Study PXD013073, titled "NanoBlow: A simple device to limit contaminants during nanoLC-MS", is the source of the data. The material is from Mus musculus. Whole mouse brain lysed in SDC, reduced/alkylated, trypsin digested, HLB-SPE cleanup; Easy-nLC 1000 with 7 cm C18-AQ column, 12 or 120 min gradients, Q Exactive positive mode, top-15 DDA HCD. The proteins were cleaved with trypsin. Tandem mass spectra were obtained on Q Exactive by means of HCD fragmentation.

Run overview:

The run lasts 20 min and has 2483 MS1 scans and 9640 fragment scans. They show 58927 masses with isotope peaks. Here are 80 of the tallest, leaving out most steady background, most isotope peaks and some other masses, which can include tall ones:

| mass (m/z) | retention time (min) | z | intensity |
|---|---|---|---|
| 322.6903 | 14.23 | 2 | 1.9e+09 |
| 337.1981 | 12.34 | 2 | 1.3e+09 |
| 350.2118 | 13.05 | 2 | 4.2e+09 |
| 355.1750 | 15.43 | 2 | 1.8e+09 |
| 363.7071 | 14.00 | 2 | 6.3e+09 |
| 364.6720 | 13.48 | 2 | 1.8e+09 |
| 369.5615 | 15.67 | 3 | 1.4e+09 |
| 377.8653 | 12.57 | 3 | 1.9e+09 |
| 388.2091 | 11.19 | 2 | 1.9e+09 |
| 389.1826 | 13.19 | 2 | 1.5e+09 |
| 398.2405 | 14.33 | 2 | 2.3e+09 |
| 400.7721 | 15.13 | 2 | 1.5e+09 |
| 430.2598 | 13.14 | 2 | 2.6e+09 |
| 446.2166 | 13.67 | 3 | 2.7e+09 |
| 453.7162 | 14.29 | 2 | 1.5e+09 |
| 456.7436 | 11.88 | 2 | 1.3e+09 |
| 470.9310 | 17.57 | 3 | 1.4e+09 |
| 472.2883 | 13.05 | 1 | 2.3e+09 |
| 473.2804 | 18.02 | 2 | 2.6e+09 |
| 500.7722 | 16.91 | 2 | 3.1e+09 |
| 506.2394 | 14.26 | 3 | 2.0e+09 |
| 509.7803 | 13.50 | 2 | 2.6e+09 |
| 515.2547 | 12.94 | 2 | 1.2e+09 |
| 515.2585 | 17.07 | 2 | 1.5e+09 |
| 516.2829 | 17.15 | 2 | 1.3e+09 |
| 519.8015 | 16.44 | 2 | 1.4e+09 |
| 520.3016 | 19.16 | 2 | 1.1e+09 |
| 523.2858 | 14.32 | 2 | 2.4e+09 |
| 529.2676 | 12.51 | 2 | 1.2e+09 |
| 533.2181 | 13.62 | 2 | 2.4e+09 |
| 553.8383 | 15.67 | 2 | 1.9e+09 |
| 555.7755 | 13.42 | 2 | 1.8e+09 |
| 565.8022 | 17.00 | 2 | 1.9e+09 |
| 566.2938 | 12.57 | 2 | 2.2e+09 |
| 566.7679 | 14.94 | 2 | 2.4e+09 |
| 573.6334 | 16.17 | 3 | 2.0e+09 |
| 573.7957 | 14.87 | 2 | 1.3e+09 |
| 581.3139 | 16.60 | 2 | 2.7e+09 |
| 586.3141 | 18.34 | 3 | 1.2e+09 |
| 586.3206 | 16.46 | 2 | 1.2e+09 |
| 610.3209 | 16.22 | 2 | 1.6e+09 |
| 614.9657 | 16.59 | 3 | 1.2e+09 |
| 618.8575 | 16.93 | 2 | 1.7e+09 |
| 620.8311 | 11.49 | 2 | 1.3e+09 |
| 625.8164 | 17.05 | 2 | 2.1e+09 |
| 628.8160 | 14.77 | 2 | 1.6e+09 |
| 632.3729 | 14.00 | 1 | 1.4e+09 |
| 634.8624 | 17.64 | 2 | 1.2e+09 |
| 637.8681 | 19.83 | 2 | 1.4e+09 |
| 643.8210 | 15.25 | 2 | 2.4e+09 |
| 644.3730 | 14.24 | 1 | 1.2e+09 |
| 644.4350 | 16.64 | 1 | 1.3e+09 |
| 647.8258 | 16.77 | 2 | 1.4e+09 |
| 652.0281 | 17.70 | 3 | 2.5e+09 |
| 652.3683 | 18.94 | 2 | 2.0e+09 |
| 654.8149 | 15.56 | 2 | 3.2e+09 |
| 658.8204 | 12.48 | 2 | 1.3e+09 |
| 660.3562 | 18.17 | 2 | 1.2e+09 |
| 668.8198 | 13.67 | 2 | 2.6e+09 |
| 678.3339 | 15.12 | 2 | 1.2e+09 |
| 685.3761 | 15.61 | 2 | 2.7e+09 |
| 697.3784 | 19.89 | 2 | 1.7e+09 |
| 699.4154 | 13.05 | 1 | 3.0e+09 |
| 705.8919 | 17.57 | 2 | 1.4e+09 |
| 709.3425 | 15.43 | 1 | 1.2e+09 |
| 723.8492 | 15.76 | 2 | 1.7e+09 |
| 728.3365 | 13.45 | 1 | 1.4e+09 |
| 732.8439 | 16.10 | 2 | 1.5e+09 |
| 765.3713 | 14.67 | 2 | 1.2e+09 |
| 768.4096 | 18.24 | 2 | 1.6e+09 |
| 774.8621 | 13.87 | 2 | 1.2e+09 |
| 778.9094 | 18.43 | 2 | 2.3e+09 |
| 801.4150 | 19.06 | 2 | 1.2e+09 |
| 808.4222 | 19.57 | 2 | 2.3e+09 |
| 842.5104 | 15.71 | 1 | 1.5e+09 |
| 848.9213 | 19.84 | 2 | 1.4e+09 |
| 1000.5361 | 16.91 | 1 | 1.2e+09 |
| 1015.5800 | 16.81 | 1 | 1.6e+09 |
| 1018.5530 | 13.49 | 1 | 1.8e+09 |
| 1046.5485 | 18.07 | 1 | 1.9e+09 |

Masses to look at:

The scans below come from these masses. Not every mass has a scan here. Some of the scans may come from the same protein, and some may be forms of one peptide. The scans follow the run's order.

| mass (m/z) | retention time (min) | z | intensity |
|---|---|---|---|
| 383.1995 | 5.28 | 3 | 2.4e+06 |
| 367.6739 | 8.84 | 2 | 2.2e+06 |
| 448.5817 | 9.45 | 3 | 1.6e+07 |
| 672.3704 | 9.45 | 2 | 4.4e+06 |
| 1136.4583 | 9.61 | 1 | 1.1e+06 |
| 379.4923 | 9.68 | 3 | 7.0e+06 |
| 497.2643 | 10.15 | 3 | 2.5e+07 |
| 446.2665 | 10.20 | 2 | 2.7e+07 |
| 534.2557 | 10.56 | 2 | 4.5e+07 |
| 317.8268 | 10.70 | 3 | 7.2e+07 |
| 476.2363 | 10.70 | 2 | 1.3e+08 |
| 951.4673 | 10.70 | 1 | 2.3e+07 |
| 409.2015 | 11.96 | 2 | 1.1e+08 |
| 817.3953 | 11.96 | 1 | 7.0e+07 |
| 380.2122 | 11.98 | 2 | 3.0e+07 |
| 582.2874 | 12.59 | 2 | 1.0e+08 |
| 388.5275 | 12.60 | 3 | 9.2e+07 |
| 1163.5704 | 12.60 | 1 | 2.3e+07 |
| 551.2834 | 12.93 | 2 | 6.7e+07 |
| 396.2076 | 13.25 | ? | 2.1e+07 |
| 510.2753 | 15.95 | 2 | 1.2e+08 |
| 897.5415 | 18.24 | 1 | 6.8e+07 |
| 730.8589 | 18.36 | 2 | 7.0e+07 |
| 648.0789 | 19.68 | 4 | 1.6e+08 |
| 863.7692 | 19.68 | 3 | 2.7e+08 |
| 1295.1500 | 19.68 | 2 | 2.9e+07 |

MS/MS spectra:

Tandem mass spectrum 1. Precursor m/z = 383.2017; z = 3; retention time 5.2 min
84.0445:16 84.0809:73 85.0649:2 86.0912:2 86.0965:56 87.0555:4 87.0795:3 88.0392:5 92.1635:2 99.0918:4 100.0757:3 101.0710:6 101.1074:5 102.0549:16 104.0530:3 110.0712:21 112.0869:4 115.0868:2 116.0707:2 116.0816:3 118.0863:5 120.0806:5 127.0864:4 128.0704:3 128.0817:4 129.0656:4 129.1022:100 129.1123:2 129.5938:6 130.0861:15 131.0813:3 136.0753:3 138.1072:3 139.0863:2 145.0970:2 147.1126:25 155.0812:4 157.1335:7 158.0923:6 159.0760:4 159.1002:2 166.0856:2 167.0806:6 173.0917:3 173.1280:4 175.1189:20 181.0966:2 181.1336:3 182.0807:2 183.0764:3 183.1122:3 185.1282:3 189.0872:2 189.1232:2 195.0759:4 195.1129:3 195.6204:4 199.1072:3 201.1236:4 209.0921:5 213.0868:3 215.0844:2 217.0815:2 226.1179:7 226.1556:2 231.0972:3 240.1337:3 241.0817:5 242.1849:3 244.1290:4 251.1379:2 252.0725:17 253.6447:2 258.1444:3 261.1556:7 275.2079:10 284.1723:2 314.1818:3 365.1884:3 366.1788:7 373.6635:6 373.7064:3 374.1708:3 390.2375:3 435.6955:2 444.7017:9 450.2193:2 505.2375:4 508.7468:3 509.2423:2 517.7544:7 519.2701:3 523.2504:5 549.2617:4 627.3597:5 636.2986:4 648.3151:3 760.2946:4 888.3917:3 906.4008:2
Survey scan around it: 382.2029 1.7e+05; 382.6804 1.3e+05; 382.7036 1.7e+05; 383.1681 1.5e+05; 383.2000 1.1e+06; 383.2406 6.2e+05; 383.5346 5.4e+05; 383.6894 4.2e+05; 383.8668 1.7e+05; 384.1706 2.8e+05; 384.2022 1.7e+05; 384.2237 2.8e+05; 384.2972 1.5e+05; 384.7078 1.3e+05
Annotated peaks:
y1 +K 147.1126
y2 +K 275.2079
y2++ 138.1072
y3 +D 390.2375
y3++ 195.6204
y4 +E 519.2701
y5 +E 648.3151
y7 +EE 906.4008
y8++ +K 517.7544
b2 +LK 242.1849
y1-H2O 129.1022
y1-NH3 130.0861
y2-NH3++ 129.5938
y4-H2O++ 251.1379
y7-H2O 888.3917
y7-H2O++ 444.7017
y8-H2O++ 508.7468
y8-NH3++ 509.2423
E-H2O immonium 84.0445
K-NH3 immonium 84.0809
L/I immonium 86.0965
D immonium 88.0392
K immonium 101.1074
E immonium 102.0549
Plausible peptides: {"LKEEEEDKK": "99%"}

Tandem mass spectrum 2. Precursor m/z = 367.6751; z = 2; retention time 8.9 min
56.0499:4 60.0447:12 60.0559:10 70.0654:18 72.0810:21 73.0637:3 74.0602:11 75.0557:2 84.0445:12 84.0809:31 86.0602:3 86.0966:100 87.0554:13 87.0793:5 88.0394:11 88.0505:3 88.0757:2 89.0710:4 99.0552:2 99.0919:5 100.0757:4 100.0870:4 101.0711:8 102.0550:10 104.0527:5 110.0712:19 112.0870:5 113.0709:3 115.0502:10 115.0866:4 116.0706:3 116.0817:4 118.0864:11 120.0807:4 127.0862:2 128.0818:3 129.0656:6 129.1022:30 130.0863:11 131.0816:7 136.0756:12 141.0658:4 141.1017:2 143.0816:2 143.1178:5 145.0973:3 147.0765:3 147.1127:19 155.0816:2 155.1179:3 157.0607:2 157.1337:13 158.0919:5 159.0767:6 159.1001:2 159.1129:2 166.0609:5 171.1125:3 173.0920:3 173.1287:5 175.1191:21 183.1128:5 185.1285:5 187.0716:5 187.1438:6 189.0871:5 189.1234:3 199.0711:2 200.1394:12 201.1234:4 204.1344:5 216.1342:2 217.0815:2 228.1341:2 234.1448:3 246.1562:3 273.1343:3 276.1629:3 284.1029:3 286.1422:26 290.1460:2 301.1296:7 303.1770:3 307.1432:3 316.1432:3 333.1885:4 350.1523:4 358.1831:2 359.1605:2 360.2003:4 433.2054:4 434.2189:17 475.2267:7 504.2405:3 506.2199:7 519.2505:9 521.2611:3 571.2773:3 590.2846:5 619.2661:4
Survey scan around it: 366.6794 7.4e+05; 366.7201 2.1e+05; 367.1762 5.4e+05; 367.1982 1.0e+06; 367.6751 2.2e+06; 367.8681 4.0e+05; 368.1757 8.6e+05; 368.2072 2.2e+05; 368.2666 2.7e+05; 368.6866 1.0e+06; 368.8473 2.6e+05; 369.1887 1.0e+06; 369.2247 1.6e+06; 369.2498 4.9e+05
Annotated peaks: no ion series assigned
Plausible peptides: no reliable match

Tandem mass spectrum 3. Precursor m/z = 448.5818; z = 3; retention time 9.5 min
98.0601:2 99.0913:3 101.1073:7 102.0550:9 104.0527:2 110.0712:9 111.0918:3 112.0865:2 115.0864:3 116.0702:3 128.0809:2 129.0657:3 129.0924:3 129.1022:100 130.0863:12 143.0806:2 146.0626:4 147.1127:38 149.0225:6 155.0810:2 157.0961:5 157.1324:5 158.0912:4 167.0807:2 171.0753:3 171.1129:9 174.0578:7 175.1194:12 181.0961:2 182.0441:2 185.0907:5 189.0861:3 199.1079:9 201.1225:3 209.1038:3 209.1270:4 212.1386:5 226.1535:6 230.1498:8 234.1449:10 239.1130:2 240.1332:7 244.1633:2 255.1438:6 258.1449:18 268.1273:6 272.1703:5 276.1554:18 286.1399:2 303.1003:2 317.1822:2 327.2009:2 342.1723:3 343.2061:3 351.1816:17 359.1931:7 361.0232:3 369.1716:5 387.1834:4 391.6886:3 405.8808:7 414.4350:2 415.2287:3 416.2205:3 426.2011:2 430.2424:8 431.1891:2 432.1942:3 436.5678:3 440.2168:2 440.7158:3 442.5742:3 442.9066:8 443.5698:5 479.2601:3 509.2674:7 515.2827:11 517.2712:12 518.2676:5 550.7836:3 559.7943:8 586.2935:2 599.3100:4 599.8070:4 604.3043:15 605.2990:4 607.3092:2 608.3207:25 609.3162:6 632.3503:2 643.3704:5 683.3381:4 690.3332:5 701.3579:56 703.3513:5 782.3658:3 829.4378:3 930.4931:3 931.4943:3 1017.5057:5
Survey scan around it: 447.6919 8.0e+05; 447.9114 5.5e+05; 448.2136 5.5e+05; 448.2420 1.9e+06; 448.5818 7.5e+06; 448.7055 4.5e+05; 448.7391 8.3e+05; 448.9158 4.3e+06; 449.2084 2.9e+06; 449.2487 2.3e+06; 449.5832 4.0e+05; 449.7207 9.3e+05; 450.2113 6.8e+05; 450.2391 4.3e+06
Annotated peaks:
y1 +R 175.1194
y2 +P 272.1703
y3 +A 343.2061
y4 +S 430.2424
y5 +S 517.2712
y6 +S 604.3043
y7 +P 701.3579
y7++ 351.1816
y8 +K 829.4378
y8++ 415.2287
y9 +T 930.4931
y10++ +S 509.2674
y11++ +T 559.7943
y12++ +P 608.3207
y12+++ 405.8808
b2 +KP 226.1535
b3 +T 327.2009
b5 +ST 515.2827
b5++ 258.1449
b6 +K 643.3704
y1-NH3 158.0912
y2-NH3 255.1438
y6-H2O 586.2935
y7-H2O 683.3381
y7-H2O++ 342.1723
y11-H2O++ 550.7836
y12-H2O++ 599.3100
y12-NH3++ 599.8070
b2-NH3 209.1270
b4-NH3++ 199.1079
a1 101.1073
precursor-H2O+++ 442.5742
precursor-NH3+++ 442.9066
int PTS-H2O 268.1273
int PTS 286.1399
int STK 317.1822
int PTST 387.1834
R-NH3 immonium 112.0865
y9 M+1 931.4943
Plausible peptides: {"KPTSTKPSSSAPR": "99%"}

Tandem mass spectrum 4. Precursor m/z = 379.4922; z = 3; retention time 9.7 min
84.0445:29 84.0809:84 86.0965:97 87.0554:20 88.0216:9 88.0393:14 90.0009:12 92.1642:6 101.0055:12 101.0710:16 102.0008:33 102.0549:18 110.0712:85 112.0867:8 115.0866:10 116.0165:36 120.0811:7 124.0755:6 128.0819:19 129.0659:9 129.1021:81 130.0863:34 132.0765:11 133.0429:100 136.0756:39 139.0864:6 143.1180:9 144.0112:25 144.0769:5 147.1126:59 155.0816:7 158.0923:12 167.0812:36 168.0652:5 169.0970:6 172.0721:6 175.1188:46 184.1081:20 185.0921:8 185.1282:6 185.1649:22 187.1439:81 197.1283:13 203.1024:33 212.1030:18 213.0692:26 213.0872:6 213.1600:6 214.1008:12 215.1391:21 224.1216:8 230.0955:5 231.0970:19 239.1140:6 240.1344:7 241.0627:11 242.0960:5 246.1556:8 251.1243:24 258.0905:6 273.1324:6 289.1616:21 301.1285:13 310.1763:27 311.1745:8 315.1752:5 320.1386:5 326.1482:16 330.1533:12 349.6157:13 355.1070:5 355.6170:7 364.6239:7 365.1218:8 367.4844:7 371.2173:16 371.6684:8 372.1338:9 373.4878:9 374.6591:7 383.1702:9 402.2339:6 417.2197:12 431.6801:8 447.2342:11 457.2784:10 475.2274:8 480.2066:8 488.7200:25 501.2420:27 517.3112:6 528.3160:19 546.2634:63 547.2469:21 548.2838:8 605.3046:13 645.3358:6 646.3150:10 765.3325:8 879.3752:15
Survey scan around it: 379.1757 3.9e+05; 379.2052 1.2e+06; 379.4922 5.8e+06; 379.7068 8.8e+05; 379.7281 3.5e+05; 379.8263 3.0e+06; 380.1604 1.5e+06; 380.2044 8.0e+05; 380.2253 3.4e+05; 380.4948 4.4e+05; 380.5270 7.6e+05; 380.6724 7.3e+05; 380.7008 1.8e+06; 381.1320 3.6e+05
Annotated peaks:
y1 +K 147.1126
y2 +Y 310.1763
y3 +H 447.2342
y3++ 224.1216
y4 +T 548.2838
y5 +G 605.3046
y6 +C[Carbamidomethyl] 765.3325
y6++ 383.1702
y7 +N 879.3752
y8++ +P 488.7200
y8+++ 326.1482
b2 +C[Carbamidomethyl]P 258.0905
b3 +N 372.1338
y1-H2O 129.1021
y1-NH3 130.0863
y6-NH3++ 374.6591
y7-NH3++ 431.6801
y8-NH3++ 480.2066
b3-NH3 355.1070
a1 133.0429
a2 230.0955
precursor-H2O+++ 373.4878
K-NH3 immonium 84.0809
N immonium 87.0554
H immonium 110.0712
Y immonium 136.0756
Plausible peptides: {"C[Carbamidomethyl]PNC[Carbamidomethyl]GTHYK": "99%"}

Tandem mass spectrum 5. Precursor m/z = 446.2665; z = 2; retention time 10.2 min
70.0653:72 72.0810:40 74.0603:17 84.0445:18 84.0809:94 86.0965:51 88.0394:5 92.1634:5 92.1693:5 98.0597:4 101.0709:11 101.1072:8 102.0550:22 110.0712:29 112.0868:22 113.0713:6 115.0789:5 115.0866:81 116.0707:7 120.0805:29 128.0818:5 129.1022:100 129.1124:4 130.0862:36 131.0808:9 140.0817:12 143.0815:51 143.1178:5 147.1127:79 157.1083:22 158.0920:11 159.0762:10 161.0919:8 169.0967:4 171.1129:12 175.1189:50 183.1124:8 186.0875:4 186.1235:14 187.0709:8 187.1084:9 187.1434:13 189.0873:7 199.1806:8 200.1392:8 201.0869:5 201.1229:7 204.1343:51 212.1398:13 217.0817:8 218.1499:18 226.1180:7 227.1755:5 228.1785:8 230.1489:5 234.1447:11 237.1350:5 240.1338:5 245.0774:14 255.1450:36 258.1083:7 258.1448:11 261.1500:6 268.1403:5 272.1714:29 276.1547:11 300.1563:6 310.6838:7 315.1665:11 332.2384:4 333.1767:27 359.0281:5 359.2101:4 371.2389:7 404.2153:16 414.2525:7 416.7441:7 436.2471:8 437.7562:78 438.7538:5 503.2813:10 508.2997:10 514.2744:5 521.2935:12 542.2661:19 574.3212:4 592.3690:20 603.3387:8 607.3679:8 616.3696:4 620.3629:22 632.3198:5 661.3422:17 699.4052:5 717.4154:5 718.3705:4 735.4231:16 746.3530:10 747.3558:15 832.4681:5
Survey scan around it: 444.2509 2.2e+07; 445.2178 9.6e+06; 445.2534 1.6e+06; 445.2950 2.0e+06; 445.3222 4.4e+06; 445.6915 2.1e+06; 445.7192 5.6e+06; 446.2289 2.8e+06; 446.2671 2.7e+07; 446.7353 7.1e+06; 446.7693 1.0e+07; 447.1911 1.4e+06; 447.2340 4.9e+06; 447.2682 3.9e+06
Annotated peaks:
y1 +R 175.1189
y2 +P 272.1714
y3 +V 371.2389
y4 +H 508.2997
y6 +VQ 735.4231
b4 521.2935
b4++ 261.1500
b5 +V 620.3629
b5++ 310.6838
b6 +P 717.4154
b6++ 359.2101
y1-H2O 157.1083
y1-NH3 158.0920
y2-NH3 255.1450
b4-H2O 503.2813
b5-NH3 603.3387
b6-H2O 699.4052
a1 129.1124
a2 228.1785
a5 592.3690
precursor-NH3++ 437.7562
P immonium 70.0653
V immonium 72.0810
Q-NH3 immonium 84.0445
Q immonium 101.0709
H immonium 110.0712
R-NH3 immonium 112.0868
Plausible peptides: {"RVQHVPR": "90%"}

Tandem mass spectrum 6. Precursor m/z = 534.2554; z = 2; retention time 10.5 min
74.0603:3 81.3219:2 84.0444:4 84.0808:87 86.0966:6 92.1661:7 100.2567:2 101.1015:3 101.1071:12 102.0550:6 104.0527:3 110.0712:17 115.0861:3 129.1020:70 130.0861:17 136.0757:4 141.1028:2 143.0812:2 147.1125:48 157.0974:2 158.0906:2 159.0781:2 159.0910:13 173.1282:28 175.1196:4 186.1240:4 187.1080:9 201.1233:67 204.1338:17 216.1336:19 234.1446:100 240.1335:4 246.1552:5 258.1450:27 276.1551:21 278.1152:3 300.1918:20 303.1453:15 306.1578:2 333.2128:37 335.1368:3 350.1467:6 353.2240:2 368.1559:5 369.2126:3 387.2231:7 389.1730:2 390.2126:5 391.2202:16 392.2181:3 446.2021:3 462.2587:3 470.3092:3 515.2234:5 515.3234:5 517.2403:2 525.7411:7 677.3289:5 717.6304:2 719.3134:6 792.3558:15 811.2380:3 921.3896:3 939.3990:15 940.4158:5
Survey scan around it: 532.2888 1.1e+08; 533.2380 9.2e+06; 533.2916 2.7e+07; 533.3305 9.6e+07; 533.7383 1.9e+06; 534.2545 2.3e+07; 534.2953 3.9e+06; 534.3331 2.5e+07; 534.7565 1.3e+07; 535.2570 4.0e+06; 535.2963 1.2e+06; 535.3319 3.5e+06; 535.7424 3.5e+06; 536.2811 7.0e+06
Annotated peaks:
y1 +K 147.1125
y2 +E 276.1551
y5++ +VN[Deamidated]D 303.1453
y6 +N 719.3134
y8 +GY 939.3990
b2 +KG 186.1240
b6 677.3289
b7 +D 792.3558
b8 +E 921.3896
y1-H2O 129.1020
y1-NH3 130.0861
y2-H2O 258.1450
b4-NH3 446.2021
a1 101.1071
precursor-NH3++ 525.7411
int GYN 335.1368
E-H2O immonium 84.0444
K-NH3 immonium 84.0808
E immonium 102.0550
Y immonium 136.0757
Plausible peptides: {"KGYNVN[Deamidated]DEK": "60%", "KGYN[Deamidated]VNDEK": "35%"}

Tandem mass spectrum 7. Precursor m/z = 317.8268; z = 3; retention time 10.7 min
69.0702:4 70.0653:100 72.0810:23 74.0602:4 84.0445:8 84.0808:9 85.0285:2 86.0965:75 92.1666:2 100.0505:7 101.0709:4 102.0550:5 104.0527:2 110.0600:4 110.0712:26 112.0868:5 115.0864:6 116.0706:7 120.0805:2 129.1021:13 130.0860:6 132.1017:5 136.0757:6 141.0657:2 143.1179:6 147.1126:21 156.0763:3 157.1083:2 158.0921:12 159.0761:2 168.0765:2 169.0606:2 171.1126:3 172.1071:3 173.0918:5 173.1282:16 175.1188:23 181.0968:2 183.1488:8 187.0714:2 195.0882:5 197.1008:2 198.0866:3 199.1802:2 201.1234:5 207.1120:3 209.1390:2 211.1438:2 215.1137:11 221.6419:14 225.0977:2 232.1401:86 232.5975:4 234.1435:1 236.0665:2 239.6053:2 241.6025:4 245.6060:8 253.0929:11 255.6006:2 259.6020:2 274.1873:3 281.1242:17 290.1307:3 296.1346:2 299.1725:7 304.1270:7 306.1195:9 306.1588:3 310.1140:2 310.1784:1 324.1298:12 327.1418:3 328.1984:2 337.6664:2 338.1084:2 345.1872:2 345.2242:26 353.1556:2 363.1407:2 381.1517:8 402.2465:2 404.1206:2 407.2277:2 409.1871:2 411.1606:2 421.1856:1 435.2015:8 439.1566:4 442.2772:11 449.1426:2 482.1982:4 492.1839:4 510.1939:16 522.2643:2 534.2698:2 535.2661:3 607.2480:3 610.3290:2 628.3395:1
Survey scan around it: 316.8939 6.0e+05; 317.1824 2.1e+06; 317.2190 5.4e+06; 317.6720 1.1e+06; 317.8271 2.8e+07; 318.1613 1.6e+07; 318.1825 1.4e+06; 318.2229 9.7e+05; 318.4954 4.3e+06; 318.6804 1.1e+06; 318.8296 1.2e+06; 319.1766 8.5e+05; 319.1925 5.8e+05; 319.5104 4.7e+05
Annotated peaks:
y1 +R 175.1188
y2 +G 232.1401
y3 +I 345.2242
y4 +P 442.2772
y4++ 221.6419
y6 +GE 628.3395
b2 +AD 187.0714
b3 +H 324.1298
b4 +G 381.1517
b5 +E 510.1939
b5++ 255.6006
b6 +P 607.2480
b6++ 304.1270
y1-H2O 157.1083
y1-NH3 158.0921
y2-NH3 215.1137
y3-NH3 328.1984
y6-H2O 610.3290
y6-NH3++ 306.1588
b2-H2O 169.0606
b3-H2O 306.1195
b4-H2O 363.1407
b5-H2O 492.1839
a2 159.0761
a3 296.1346
a4 353.1556
a5 482.1982
int IG-CO 143.1179
int IG 171.1126
int PI-CO 183.1488
int HG 195.0882
int PI 211.1438
int DH-CO 225.0977
int DH 253.0929
int DHG 310.1140
int HGEP 421.1856
int DHGE 439.1566
P immonium 70.0653
E-H2O immonium 84.0445
L/I immonium 86.0965
E immonium 102.0550
H immonium 110.0712
R-NH3 immonium 112.0868
Plausible peptides: {"ADHGEPIGR": "99%"}

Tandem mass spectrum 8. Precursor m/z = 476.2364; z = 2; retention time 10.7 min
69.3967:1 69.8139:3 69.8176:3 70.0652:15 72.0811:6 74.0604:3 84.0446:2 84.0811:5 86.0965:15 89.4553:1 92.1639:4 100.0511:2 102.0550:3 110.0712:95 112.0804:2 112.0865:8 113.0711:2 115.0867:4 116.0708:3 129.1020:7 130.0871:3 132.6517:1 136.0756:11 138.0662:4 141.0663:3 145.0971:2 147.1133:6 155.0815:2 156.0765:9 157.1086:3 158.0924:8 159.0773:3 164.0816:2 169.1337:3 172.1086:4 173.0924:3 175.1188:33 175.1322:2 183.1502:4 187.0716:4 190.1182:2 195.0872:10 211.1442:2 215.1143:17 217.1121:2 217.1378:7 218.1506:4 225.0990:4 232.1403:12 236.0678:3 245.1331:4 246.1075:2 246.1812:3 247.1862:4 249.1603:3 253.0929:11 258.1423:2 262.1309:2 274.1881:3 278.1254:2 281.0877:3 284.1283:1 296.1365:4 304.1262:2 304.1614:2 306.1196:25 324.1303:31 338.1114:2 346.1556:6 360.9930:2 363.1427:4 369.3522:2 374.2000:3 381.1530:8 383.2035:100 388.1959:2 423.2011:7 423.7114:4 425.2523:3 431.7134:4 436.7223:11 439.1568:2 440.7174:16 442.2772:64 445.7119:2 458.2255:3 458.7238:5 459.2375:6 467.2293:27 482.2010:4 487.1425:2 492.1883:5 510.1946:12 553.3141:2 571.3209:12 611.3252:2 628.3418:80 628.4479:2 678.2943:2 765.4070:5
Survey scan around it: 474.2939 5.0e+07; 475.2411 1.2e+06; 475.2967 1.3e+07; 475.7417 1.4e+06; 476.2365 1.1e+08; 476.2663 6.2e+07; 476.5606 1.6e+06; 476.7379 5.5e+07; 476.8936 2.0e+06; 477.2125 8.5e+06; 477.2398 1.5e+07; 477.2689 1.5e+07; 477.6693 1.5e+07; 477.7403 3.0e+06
The same neutral mass as scan 7, at another charge and at about the same time. Shared peaks include that scan's b3, b4, b5, b6++, y1, y2, y4 and y6.
Annotated peaks:
y1 +R 175.1188
y2 +G 232.1403
y4 +PI 442.2772
y5 +E 571.3209
y6 +G 628.3418
y7 +H 765.4070
y7++ 383.2035
y8++ +D 440.7174
b2 +AD 187.0716
b3 +H 324.1303
b4 +G 381.1530
b5 +E 510.1946
b6++ +P 304.1262
y1-H2O 157.1086
y1-NH3 158.0924
y2-NH3 215.1143
y4-NH3 425.2523
y5-H2O 553.3141
y7-H2O++ 374.2000
y8-H2O++ 431.7134
b3-H2O 306.1196
b4-H2O 363.1427
b5-H2O 492.1883
a2 159.0773
a3 296.1365
a5 482.2010
precursor-H2O++ 467.2293
int PI-CO 183.1502
int HG 195.0872
int PI 211.1442
int DH-CO 225.0990
int DH 253.0929
int DHGE 439.1568
P immonium 70.0652
E-H2O immonium 84.0446
L/I immonium 86.0965
E immonium 102.0550
H immonium 110.0712
R-NH3 immonium 112.0865
Plausible peptides: {"ADHGEPIGR": "99%"}

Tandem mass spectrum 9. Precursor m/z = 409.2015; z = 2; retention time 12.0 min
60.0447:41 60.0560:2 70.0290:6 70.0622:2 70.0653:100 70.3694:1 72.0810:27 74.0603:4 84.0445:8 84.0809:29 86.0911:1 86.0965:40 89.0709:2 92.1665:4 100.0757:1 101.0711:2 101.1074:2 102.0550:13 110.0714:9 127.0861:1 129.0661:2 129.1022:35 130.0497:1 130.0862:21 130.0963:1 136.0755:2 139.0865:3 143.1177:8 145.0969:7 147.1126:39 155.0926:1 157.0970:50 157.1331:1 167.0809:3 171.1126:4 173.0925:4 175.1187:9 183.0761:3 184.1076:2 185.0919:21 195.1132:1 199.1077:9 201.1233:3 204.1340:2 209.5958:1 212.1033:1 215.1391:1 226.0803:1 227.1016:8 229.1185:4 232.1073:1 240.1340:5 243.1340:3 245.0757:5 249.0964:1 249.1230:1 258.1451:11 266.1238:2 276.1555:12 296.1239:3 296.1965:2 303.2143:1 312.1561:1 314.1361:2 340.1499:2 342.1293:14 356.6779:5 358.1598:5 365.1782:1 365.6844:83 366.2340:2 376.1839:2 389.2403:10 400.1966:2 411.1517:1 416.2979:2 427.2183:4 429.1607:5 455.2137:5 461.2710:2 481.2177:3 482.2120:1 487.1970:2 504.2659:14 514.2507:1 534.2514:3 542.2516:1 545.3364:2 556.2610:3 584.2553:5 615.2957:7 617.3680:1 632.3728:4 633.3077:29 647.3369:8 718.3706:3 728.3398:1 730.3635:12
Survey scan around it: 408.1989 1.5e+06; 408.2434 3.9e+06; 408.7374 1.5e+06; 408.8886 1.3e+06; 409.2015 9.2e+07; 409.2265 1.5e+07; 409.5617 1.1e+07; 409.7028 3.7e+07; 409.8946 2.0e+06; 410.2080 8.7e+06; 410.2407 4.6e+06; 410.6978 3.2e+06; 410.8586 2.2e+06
Annotated peaks:
y1 +K 147.1126
y2 +E 276.1555
y3 +L 389.2403
y4 +D 504.2659
y5 +E 633.3077
y6 +P 730.3635
y6++ 365.6844
b2 +SP 185.0919
b3 +E 314.1361
b4 +D 429.1607
b5 +L 542.2516
y1-H2O 129.1022
y1-NH3 130.0862
y2-H2O 258.1451
y5-H2O 615.2957
y6-H2O++ 356.6779
b2-H2O 167.0809
b3-H2O 296.1239
b4-H2O 411.1517
a1 60.0447
a2 157.0970
a5 514.2507
precursor-H2O++ 400.1966
int PE-CO 199.1077
int DL-CO 201.1233
int LE-CO 215.1391
int PE 227.1016
int DL 229.1185
int LE 243.1340
int ED 245.0757
int EDL-H2O 340.1499
int PED 342.1293
int EDL 358.1598
int PEDL 455.2137
int PEDLE 584.2553
P immonium 70.0653
E-H2O immonium 84.0445
K-NH3 immonium 84.0809
L/I immonium 86.0965
K immonium 101.1074
E immonium 102.0550
Plausible peptides: {"SPEDLEK": "99%"}

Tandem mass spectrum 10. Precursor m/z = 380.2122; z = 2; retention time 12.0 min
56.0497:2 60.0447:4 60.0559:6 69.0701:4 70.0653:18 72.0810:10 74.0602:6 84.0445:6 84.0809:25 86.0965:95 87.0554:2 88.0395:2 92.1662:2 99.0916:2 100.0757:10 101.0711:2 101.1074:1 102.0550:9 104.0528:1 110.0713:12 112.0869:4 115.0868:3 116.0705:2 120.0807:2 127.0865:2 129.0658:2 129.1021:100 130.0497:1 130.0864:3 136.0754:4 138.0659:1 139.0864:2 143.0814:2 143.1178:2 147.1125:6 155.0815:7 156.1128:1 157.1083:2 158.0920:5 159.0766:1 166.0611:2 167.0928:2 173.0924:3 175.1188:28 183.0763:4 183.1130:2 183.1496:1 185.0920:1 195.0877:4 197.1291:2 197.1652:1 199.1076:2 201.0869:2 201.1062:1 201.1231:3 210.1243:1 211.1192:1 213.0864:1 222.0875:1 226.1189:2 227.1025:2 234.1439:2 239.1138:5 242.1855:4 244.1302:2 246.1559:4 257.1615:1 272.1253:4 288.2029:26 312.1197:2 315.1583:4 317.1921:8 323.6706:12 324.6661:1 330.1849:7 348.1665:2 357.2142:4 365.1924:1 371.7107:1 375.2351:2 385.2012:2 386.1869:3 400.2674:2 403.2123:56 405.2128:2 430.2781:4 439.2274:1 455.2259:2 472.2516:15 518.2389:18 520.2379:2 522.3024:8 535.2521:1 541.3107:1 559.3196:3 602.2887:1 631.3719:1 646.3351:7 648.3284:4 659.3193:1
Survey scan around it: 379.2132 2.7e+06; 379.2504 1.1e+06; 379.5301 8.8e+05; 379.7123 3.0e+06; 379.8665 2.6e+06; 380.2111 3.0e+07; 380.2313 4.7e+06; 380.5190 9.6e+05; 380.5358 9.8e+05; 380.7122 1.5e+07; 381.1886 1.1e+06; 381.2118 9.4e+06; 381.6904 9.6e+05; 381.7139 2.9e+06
Annotated peaks:
y1 +R 175.1188
y4 +NGG 403.2123
y6 +SR 646.3351
y6++ 323.6706
b2 +LS 201.1231
y1-H2O 157.1083
y1-NH3 158.0920
y6-NH3++ 315.1583
b2-H2O 183.1130
S immonium 60.0447
L/I immonium 86.0965
N immonium 87.0554
R-NH3 immonium 112.0869
Plausible peptides: {"LSRNGGR": "45%", "other": "55%"}

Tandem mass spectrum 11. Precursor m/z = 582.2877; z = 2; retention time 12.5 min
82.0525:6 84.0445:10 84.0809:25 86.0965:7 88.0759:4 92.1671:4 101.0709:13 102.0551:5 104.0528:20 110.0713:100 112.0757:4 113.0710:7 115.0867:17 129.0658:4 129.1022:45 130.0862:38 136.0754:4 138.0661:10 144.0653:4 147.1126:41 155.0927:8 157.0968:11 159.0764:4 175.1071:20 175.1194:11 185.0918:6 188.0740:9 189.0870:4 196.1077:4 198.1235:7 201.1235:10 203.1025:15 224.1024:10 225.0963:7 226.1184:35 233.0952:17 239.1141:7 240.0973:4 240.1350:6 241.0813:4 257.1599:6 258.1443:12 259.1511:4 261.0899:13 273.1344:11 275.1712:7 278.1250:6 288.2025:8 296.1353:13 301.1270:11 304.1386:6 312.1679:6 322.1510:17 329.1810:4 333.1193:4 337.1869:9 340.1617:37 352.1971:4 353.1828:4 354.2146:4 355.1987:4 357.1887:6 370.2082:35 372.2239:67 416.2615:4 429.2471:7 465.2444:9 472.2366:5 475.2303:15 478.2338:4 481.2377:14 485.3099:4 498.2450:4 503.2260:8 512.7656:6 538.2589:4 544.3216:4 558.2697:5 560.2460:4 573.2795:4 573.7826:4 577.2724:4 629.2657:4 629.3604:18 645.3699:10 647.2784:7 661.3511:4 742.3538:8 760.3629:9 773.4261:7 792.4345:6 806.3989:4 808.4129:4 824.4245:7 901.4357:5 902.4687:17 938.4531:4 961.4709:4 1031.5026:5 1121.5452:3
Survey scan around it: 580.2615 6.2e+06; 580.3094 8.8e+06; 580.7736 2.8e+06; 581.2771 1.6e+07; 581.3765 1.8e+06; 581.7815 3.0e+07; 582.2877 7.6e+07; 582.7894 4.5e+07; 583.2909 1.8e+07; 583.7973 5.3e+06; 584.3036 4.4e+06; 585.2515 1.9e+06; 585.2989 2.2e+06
Annotated peaks:
y1 +R 175.1194
y2 +I 288.2025
y3 +Q 416.2615
y4 +Q 544.3216
y5 +T 645.3699
y6 +Q 773.4261
y7 +E 902.4687
y8 +E 1031.5026
b2 +ME 261.0899
a2 233.0952
E-H2O immonium 84.0445
L/I immonium 86.0965
Q immonium 101.0709
E immonium 102.0551
M immonium 104.0528
Plausible peptides: {"MEEQTQQIR with an M+1 precursor": "85%", "MELEAVSEQK": "10%"}

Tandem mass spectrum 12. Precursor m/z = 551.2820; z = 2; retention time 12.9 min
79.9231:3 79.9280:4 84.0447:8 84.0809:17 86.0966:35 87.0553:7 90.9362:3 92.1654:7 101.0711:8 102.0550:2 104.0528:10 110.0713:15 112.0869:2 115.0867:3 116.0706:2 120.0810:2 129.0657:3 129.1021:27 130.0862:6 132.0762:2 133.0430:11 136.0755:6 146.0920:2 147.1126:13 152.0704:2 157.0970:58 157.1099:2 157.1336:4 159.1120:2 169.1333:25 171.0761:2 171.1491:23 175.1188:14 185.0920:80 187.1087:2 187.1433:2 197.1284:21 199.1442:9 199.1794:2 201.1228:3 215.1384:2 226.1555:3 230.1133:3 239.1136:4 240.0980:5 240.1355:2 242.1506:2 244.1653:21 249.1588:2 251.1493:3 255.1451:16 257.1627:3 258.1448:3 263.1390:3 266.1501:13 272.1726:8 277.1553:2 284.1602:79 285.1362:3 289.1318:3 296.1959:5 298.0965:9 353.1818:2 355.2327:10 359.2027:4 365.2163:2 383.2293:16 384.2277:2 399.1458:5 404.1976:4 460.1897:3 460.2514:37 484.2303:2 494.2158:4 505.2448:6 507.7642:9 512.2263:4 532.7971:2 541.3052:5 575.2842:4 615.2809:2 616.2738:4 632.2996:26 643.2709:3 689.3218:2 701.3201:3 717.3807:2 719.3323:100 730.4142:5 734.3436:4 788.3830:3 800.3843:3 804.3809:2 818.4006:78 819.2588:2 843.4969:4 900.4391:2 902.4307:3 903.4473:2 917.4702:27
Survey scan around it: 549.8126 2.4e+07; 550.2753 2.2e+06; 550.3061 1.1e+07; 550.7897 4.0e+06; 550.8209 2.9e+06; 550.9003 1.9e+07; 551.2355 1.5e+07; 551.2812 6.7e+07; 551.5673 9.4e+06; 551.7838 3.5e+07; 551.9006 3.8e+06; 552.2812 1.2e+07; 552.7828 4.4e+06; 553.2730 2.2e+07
Annotated peaks:
y1 +R 175.1188
y2 +P 272.1726
y3 +S 359.2027
y4 +T 460.2514
y5 +D 575.2842
y6 +G 632.2996
y7 +S 719.3323
y8 +V 818.4006
y9 +V 917.4702
y10++ +P 507.7642
b2 +SP 185.0920
b3 +V 284.1602
b4 +V 383.2293
y1-H2O 157.1099
y2-NH3 255.1451
y7-H2O 701.3201
y8-H2O 800.3843
y9-NH3 900.4391
b3-H2O 266.1501
b4-H2O 365.2163
a2 157.0970
a4 355.2327
int VS-CO 159.1120
int PV-CO 169.1333
int VV-CO 171.1491
int VS 187.1087
int PV 197.1284
int VV 199.1442
int PVV 296.1959
R-NH3 immonium 112.0869
Plausible peptides: {"SPVVSGDTSPR": "99%"}

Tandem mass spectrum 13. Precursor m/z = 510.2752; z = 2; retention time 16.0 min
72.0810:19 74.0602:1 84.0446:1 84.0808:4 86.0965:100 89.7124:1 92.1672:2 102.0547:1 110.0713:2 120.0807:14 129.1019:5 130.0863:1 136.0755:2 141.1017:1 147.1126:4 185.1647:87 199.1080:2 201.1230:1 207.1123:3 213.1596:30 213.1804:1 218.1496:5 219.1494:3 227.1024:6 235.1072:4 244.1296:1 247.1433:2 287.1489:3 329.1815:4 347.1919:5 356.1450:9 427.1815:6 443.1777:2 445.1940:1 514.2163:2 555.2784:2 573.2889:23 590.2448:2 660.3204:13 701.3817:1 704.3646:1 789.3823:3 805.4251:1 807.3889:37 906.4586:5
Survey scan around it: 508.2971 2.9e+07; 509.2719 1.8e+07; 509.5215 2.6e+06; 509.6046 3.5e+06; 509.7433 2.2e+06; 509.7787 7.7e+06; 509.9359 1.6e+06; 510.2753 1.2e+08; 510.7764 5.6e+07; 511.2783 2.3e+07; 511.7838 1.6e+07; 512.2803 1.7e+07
Annotated peaks:
y1 +K 147.1126
y2 +A 218.1496
y3 +E 347.1919
y5 +PE 573.2889
y5++ 287.1489
y6 +S 660.3204
y7 +F 807.3889
y8 +V 906.4586
b2 +IV 213.1596
y1-H2O 129.1019
y1-NH3 130.0863
y2-NH3 201.1230
y3-H2O 329.1815
y5-H2O 555.2784
y7-H2O 789.3823
a2 185.1647
int PE-CO 199.1080
int FS-CO 207.1123
int VF-CO 219.1494
int PE 227.1024
int FS 235.1072
int VF 247.1433
int PEE 356.1450
int PEEA 427.1815
int SPEE 443.1777
V immonium 72.0810
E-H2O immonium 84.0446
K-NH3 immonium 84.0808
L/I immonium 86.0965
E immonium 102.0547
F immonium 120.0807
Plausible peptides: {"IVFSPEEAK": "99%"}

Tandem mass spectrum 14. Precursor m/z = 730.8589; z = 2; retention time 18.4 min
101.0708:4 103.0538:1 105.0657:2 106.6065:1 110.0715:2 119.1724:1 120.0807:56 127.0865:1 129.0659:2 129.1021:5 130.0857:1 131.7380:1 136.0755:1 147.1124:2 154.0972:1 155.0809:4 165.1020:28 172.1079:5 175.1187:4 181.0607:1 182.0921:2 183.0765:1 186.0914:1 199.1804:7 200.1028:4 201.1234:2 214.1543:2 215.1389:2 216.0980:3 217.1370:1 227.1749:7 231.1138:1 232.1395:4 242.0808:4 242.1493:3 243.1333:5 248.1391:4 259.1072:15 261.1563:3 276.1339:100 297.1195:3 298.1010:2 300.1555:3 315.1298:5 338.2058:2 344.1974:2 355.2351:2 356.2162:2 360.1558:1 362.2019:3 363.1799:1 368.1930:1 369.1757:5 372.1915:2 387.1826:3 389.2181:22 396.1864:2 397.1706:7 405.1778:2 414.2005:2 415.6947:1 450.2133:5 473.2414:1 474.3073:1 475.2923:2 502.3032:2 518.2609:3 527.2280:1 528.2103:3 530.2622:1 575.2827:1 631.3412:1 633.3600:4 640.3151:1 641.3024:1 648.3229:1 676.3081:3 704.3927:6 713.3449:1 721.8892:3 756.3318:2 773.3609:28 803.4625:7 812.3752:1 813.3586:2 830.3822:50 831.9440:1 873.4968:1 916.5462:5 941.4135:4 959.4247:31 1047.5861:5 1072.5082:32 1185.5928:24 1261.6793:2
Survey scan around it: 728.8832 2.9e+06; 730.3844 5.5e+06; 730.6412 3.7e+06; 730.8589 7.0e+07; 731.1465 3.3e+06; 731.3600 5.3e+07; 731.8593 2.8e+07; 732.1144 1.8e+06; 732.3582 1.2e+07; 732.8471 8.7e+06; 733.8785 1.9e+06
Annotated peaks:
y1 +R 175.1187
y2 +G 232.1395
y3 +M 363.1799
y4 +S 450.2133
y6 +PE 676.3081
y7 +P 773.3609
y7++ 387.1826
y8 +G 830.3822
y8++ 415.6947
y9 +E 959.4247
y10 +L 1072.5082
y11 +I 1185.5928
b2 +FQ 276.1339
b3 +I 389.2181
b4 +L 502.3032
b5 +E 631.3412
y7-NH3 756.3318
y8-H2O 812.3752
y8-NH3 813.3586
y9-H2O 941.4135
y12-H2O++ 648.3229
b2-NH3 259.1072
b3-NH3 372.1915
a2 248.1391
a4 474.3073
int GP-CO 127.0865
int GP 155.0809
int IL-CO 199.1804
int QI-CO 214.1543
int LE-CO 215.1389
int IL 227.1749
int QI 242.1493
int LE 243.1333
int LEG 300.1555
int ILE-H2O 338.2058
int QIL 355.2351
int ILE 356.2162
Q immonium 101.0708
F immonium 120.0807
Plausible peptides: {"FQILEGPPESMGR": "90%"}

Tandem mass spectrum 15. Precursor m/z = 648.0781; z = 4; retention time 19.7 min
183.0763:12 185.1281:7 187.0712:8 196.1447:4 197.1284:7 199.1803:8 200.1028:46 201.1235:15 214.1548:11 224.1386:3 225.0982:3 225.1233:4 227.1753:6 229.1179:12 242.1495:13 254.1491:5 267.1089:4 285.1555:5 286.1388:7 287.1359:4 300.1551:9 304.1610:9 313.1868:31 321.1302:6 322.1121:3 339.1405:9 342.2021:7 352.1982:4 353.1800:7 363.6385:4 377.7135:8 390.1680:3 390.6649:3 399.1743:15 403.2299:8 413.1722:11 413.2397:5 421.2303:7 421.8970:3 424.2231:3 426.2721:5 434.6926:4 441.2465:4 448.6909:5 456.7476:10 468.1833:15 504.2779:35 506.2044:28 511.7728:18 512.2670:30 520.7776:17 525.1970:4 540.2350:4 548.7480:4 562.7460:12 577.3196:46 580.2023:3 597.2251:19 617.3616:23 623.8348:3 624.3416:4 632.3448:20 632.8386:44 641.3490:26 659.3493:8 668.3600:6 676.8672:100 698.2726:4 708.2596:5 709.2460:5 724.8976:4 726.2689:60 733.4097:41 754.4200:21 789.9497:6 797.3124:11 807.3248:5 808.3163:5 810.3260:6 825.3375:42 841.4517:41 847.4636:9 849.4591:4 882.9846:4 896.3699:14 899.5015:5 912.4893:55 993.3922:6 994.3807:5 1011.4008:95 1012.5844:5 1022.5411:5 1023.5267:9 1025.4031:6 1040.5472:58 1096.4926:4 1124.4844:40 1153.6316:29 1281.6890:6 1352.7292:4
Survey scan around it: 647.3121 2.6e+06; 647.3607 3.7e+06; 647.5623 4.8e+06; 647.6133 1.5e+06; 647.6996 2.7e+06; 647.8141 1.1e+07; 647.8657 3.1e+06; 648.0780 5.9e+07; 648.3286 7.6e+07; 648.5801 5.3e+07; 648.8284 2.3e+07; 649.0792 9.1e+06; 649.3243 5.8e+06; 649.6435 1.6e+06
Annotated peaks:
y2 +ER 304.1610
y3 +V 403.2299
y4 +T 504.2779
y5 +I 617.3616
y6 +H 754.4200
y6++ 377.7135
y7 +S 841.4517
y7++ 421.2303
y8 +A 912.4893
y8++ 456.7476
y9 +Q 1040.5472
y9++ 520.7776
y10 +I 1153.6316
y10++ 577.3196
y11 +Q 1281.6890
y11++ 641.3490
y12 +A 1352.7292
y12++ 676.8672
y13++ +L 733.4097
y14++ +L 789.9497
y15++ +D 847.4636
y16++ +A 882.9846
b3 +SNH 339.1405
b4 +E 468.1833
b5 +E 597.2251
b6 +E 726.2689
b6++ 363.6385
b7 +V 825.3375
b7++ 413.1722
b8 +A 896.3699
b8++ 448.6909
b9 +D 1011.4008
b9++ 506.2044
b10 +L 1124.4844
b10++ 562.7460
y2-NH3 287.1359
y9-H2O 1022.5411
y9-NH3 1023.5267
y9-H2O++ 511.7728
y9-NH3++ 512.2670
y11-H2O++ 632.3448
y11-NH3++ 632.8386
y12-NH3++ 668.3600
y13-NH3++ 724.8976
b3-H2O 321.1302
b3-NH3 322.1121
b5-NH3 580.2023
b6-H2O 708.2596
b6-NH3 709.2460
b7-H2O 807.3248
b7-NH3 808.3163
b9-H2O 993.3922
b9-NH3 994.3807
a6 698.2726
a10 1096.4926
int LA 185.1281
int AD 187.0712
int LL-CO 199.1803
int AQ 200.1028
int TV 201.1235
int QI-CO 214.1548
int SH 225.0982
int LL 227.1753
int EV 229.1179
int QI 242.1495
int HE 267.1089
int VAD 286.1388
int EVA 300.1551
int LAQ 313.1868
int DLL 342.2021
int HIT 352.1982
int ADLL 413.2397
int LLAQ 426.2721
int AQIQ 441.2465
int HEEE 525.1970
Plausible peptides: {"SNHEEEVADLLAQIQASHITVER": "99%"}

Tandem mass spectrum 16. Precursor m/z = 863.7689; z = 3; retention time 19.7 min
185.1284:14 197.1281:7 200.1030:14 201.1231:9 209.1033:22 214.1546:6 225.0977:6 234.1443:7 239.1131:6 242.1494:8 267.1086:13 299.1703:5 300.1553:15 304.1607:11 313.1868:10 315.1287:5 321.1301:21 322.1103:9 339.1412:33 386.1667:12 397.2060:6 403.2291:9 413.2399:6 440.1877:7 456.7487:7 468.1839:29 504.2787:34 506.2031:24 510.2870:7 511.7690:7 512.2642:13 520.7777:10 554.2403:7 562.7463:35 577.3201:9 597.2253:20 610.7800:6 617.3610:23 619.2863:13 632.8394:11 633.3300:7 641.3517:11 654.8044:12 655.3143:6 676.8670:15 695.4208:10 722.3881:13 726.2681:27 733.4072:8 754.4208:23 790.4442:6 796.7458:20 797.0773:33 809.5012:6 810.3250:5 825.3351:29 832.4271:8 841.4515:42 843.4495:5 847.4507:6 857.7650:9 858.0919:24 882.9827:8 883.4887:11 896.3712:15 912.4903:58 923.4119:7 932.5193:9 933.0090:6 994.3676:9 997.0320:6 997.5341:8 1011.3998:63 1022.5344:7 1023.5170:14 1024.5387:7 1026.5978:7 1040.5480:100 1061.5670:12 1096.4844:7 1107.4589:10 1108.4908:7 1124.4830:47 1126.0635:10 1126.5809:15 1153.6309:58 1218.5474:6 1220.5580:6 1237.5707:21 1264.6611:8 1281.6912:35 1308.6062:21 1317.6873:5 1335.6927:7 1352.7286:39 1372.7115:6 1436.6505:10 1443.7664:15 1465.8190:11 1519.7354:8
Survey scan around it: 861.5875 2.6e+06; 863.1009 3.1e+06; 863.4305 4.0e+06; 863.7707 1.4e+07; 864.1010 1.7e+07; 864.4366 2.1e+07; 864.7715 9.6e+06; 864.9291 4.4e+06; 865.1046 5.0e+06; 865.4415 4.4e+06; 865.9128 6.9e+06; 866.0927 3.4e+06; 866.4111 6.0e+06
The same neutral mass as scan 15, in a different charge state and at about the same time. Recurring here: that scan's y10, y10++, y11, y11++, y12, y12++, y13++ and y16++.
Annotated peaks:
y2 +ER 304.1607
y3 +V 403.2291
y4 +T 504.2787
y5 +I 617.3610
y6 +H 754.4208
y7 +S 841.4515
y8 +A 912.4903
y8++ 456.7487
y9 +Q 1040.5480
y9++ 520.7777
y10 +I 1153.6309
y10++ 577.3201
y11 +Q 1281.6912
y11++ 641.3517
y12 +A 1352.7286
y12++ 676.8670
y13 +L 1465.8190
y13++ 733.4072
y16++ +ADL 882.9827
y17++ +V 932.5193
y18++ +E 997.0320
y19++ +E 1061.5670
y21+++ +HE 796.7458
b3 +SNH 339.1412
b4 +E 468.1839
b5 +E 597.2253
b6 +E 726.2681
b7 +V 825.3351
b8 +A 896.3712
b9 +D 1011.3998
b9++ 506.2031
b10 +L 1124.4830
b10++ 562.7463
b11 +L 1237.5707
b11++ 619.2863
b12 +A 1308.6062
b12++ 654.8044
b13 +Q 1436.6505
y9-H2O 1022.5344
y9-NH3 1023.5170
y9-H2O++ 511.7690
y9-NH3++ 512.2642
y11-NH3 1264.6611
y11-NH3++ 632.8394
y12-NH3 1335.6927
b3-H2O 321.1301
b3-NH3 322.1103
b9-NH3 994.3676
b10-NH3 1107.4589
b11-NH3++ 610.7800
a4 440.1877
a10 1096.4844
precursor-H2O+++ 857.7650
precursor-NH3+++ 858.0919
int LA 185.1284
int AQ 200.1030
int TV 201.1231
int QI-CO 214.1546
int SH 225.0977
int HE-CO 239.1131
int QI 242.1494
int HE 267.1086
int EVA 300.1553
int LAQ 313.1868
int ADLL 413.2399
y21+++ M+1 797.0773
y16++ M+1 883.4887
y18++ M+1 997.5341
Plausible peptides: {"SNHEEEVADLLAQIQASHITVER": "99%"}

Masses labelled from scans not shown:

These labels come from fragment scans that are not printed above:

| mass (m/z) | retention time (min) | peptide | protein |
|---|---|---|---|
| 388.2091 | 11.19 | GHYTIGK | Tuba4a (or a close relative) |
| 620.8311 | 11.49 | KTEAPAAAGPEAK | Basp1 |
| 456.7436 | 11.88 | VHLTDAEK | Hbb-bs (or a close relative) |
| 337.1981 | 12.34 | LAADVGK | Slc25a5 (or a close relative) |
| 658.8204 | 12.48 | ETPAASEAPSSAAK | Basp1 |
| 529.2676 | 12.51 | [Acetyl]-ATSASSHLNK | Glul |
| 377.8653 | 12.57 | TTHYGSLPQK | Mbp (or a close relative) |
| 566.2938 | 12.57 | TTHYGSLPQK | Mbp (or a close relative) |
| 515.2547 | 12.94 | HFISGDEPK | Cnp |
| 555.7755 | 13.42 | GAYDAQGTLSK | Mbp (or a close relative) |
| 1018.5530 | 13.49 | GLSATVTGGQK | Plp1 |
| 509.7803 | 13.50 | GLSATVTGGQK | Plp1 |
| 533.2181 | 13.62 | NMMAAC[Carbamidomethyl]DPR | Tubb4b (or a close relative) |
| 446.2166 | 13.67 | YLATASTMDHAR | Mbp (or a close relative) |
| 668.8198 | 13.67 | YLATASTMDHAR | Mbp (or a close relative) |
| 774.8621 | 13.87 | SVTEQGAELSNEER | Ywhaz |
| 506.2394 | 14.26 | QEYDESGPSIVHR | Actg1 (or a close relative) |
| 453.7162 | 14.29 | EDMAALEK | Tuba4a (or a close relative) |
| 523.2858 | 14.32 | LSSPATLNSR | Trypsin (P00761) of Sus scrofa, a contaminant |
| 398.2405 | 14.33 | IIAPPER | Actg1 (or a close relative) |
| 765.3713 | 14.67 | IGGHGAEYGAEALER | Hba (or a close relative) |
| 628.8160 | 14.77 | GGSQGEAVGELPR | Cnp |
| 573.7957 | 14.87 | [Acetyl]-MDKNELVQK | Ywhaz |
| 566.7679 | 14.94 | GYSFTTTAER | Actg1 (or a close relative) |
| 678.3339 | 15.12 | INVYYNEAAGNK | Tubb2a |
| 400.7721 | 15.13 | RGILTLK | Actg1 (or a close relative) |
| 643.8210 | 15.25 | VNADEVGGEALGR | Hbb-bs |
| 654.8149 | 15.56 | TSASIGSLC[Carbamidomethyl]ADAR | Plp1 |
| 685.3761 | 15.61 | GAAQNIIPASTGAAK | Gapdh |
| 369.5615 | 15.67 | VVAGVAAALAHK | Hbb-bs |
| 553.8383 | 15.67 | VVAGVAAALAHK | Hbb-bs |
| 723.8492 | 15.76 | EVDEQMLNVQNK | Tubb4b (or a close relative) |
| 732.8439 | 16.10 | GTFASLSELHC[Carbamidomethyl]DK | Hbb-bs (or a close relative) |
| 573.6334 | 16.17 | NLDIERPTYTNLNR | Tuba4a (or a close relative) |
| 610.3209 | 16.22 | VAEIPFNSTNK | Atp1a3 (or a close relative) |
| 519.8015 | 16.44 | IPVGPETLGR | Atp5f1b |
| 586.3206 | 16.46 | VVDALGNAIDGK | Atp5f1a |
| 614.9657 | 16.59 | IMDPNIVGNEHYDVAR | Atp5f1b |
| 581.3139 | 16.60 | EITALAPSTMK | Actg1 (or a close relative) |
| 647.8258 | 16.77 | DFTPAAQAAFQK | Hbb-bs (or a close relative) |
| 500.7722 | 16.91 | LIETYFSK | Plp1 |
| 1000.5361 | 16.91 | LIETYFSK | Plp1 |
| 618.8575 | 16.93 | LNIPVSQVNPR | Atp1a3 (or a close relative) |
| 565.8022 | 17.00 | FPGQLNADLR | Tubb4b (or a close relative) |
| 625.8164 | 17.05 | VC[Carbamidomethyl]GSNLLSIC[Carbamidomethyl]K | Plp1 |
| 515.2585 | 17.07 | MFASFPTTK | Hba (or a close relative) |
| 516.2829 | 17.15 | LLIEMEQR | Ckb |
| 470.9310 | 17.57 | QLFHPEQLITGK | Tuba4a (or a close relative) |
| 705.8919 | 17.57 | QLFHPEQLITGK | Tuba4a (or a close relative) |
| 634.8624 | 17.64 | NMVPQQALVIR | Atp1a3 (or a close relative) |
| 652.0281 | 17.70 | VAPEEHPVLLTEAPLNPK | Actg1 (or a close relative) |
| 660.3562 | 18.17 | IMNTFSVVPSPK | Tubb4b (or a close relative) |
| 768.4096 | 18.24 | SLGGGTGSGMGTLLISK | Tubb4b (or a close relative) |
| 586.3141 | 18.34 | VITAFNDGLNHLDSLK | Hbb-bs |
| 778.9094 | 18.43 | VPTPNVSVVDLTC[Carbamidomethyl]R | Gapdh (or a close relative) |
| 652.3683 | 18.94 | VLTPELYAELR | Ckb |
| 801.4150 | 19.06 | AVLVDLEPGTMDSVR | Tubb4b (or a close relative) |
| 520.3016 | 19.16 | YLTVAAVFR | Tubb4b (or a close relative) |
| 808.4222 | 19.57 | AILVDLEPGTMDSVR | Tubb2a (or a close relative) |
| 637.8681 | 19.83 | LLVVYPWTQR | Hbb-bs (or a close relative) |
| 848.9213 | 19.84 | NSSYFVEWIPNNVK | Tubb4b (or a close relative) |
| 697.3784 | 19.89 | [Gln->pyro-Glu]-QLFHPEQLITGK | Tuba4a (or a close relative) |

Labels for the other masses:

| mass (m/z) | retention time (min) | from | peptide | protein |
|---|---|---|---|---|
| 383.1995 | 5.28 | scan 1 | LKEEEEDKK | Calr |
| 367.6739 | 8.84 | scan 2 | unlabelled | - |
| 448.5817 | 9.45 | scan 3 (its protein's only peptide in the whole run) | KPTSTKPSSSAPR | Map4 (rests on one peptide) |
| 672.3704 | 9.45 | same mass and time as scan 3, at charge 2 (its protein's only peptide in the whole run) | KPTSTKPSSSAPR | Map4 (rests on one peptide) |
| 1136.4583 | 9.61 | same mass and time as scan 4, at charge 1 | C[Carbamidomethyl]PNC[Carbamidomethyl]GTHYK | Cox5b |
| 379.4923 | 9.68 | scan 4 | C[Carbamidomethyl]PNC[Carbamidomethyl]GTHYK | Cox5b |
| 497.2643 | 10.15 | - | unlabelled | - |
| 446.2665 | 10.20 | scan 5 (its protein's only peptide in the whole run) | RVQHVPR | Phrf1 (rests on one peptide) |
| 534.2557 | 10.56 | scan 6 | KGYNVN[Deamidated]DEK (site uncertain) | Basp1 |
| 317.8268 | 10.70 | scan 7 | ADHGEPIGR | Hsp90ab1 |
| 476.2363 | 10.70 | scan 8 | ADHGEPIGR | Hsp90ab1 |
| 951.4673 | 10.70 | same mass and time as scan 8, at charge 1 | ADHGEPIGR | Hsp90ab1 |
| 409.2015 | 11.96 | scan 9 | SPEDLEK | Gpi (or a close relative) |
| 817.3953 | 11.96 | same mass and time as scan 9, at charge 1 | SPEDLEK | Gpi (or a close relative) |
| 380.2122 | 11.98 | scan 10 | LSRNGGR (only a guess) | - |
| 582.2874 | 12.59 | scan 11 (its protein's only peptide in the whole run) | MEEQTQQIR with an M+1 precursor | Apoe (rests on one peptide) |
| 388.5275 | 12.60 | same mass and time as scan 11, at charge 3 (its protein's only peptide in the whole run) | MEEQTQQIR with an M+1 precursor | Apoe (rests on one peptide) |
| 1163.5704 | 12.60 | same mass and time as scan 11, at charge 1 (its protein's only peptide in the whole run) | MEEQTQQIR with an M+1 precursor | Apoe (rests on one peptide) |
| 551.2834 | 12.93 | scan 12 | SPVVSGDTSPR | Mapt |
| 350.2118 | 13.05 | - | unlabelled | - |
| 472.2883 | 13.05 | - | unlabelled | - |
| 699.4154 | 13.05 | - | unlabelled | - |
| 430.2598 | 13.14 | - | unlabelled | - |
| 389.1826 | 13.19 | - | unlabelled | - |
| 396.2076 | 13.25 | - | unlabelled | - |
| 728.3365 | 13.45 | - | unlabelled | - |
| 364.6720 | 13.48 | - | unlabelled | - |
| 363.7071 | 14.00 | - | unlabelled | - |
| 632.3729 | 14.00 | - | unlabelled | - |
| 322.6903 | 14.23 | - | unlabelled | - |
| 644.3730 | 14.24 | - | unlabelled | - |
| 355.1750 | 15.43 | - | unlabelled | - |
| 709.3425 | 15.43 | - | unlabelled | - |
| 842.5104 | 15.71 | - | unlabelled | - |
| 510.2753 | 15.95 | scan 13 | IVFSPEEAK | Sucla2 |
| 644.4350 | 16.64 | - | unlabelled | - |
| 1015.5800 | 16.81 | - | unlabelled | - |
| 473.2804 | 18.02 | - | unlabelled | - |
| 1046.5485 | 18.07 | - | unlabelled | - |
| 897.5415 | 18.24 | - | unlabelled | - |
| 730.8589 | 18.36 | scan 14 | FQILEGPPESMGR | Gdi1 |
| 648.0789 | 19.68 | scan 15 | SNHEEEVADLLAQIQASHITVER | Nefm |
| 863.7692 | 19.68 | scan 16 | SNHEEEVADLLAQIQASHITVER | Nefm |
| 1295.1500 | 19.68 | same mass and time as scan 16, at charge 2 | SNHEEEVADLLAQIQASHITVER | Nefm |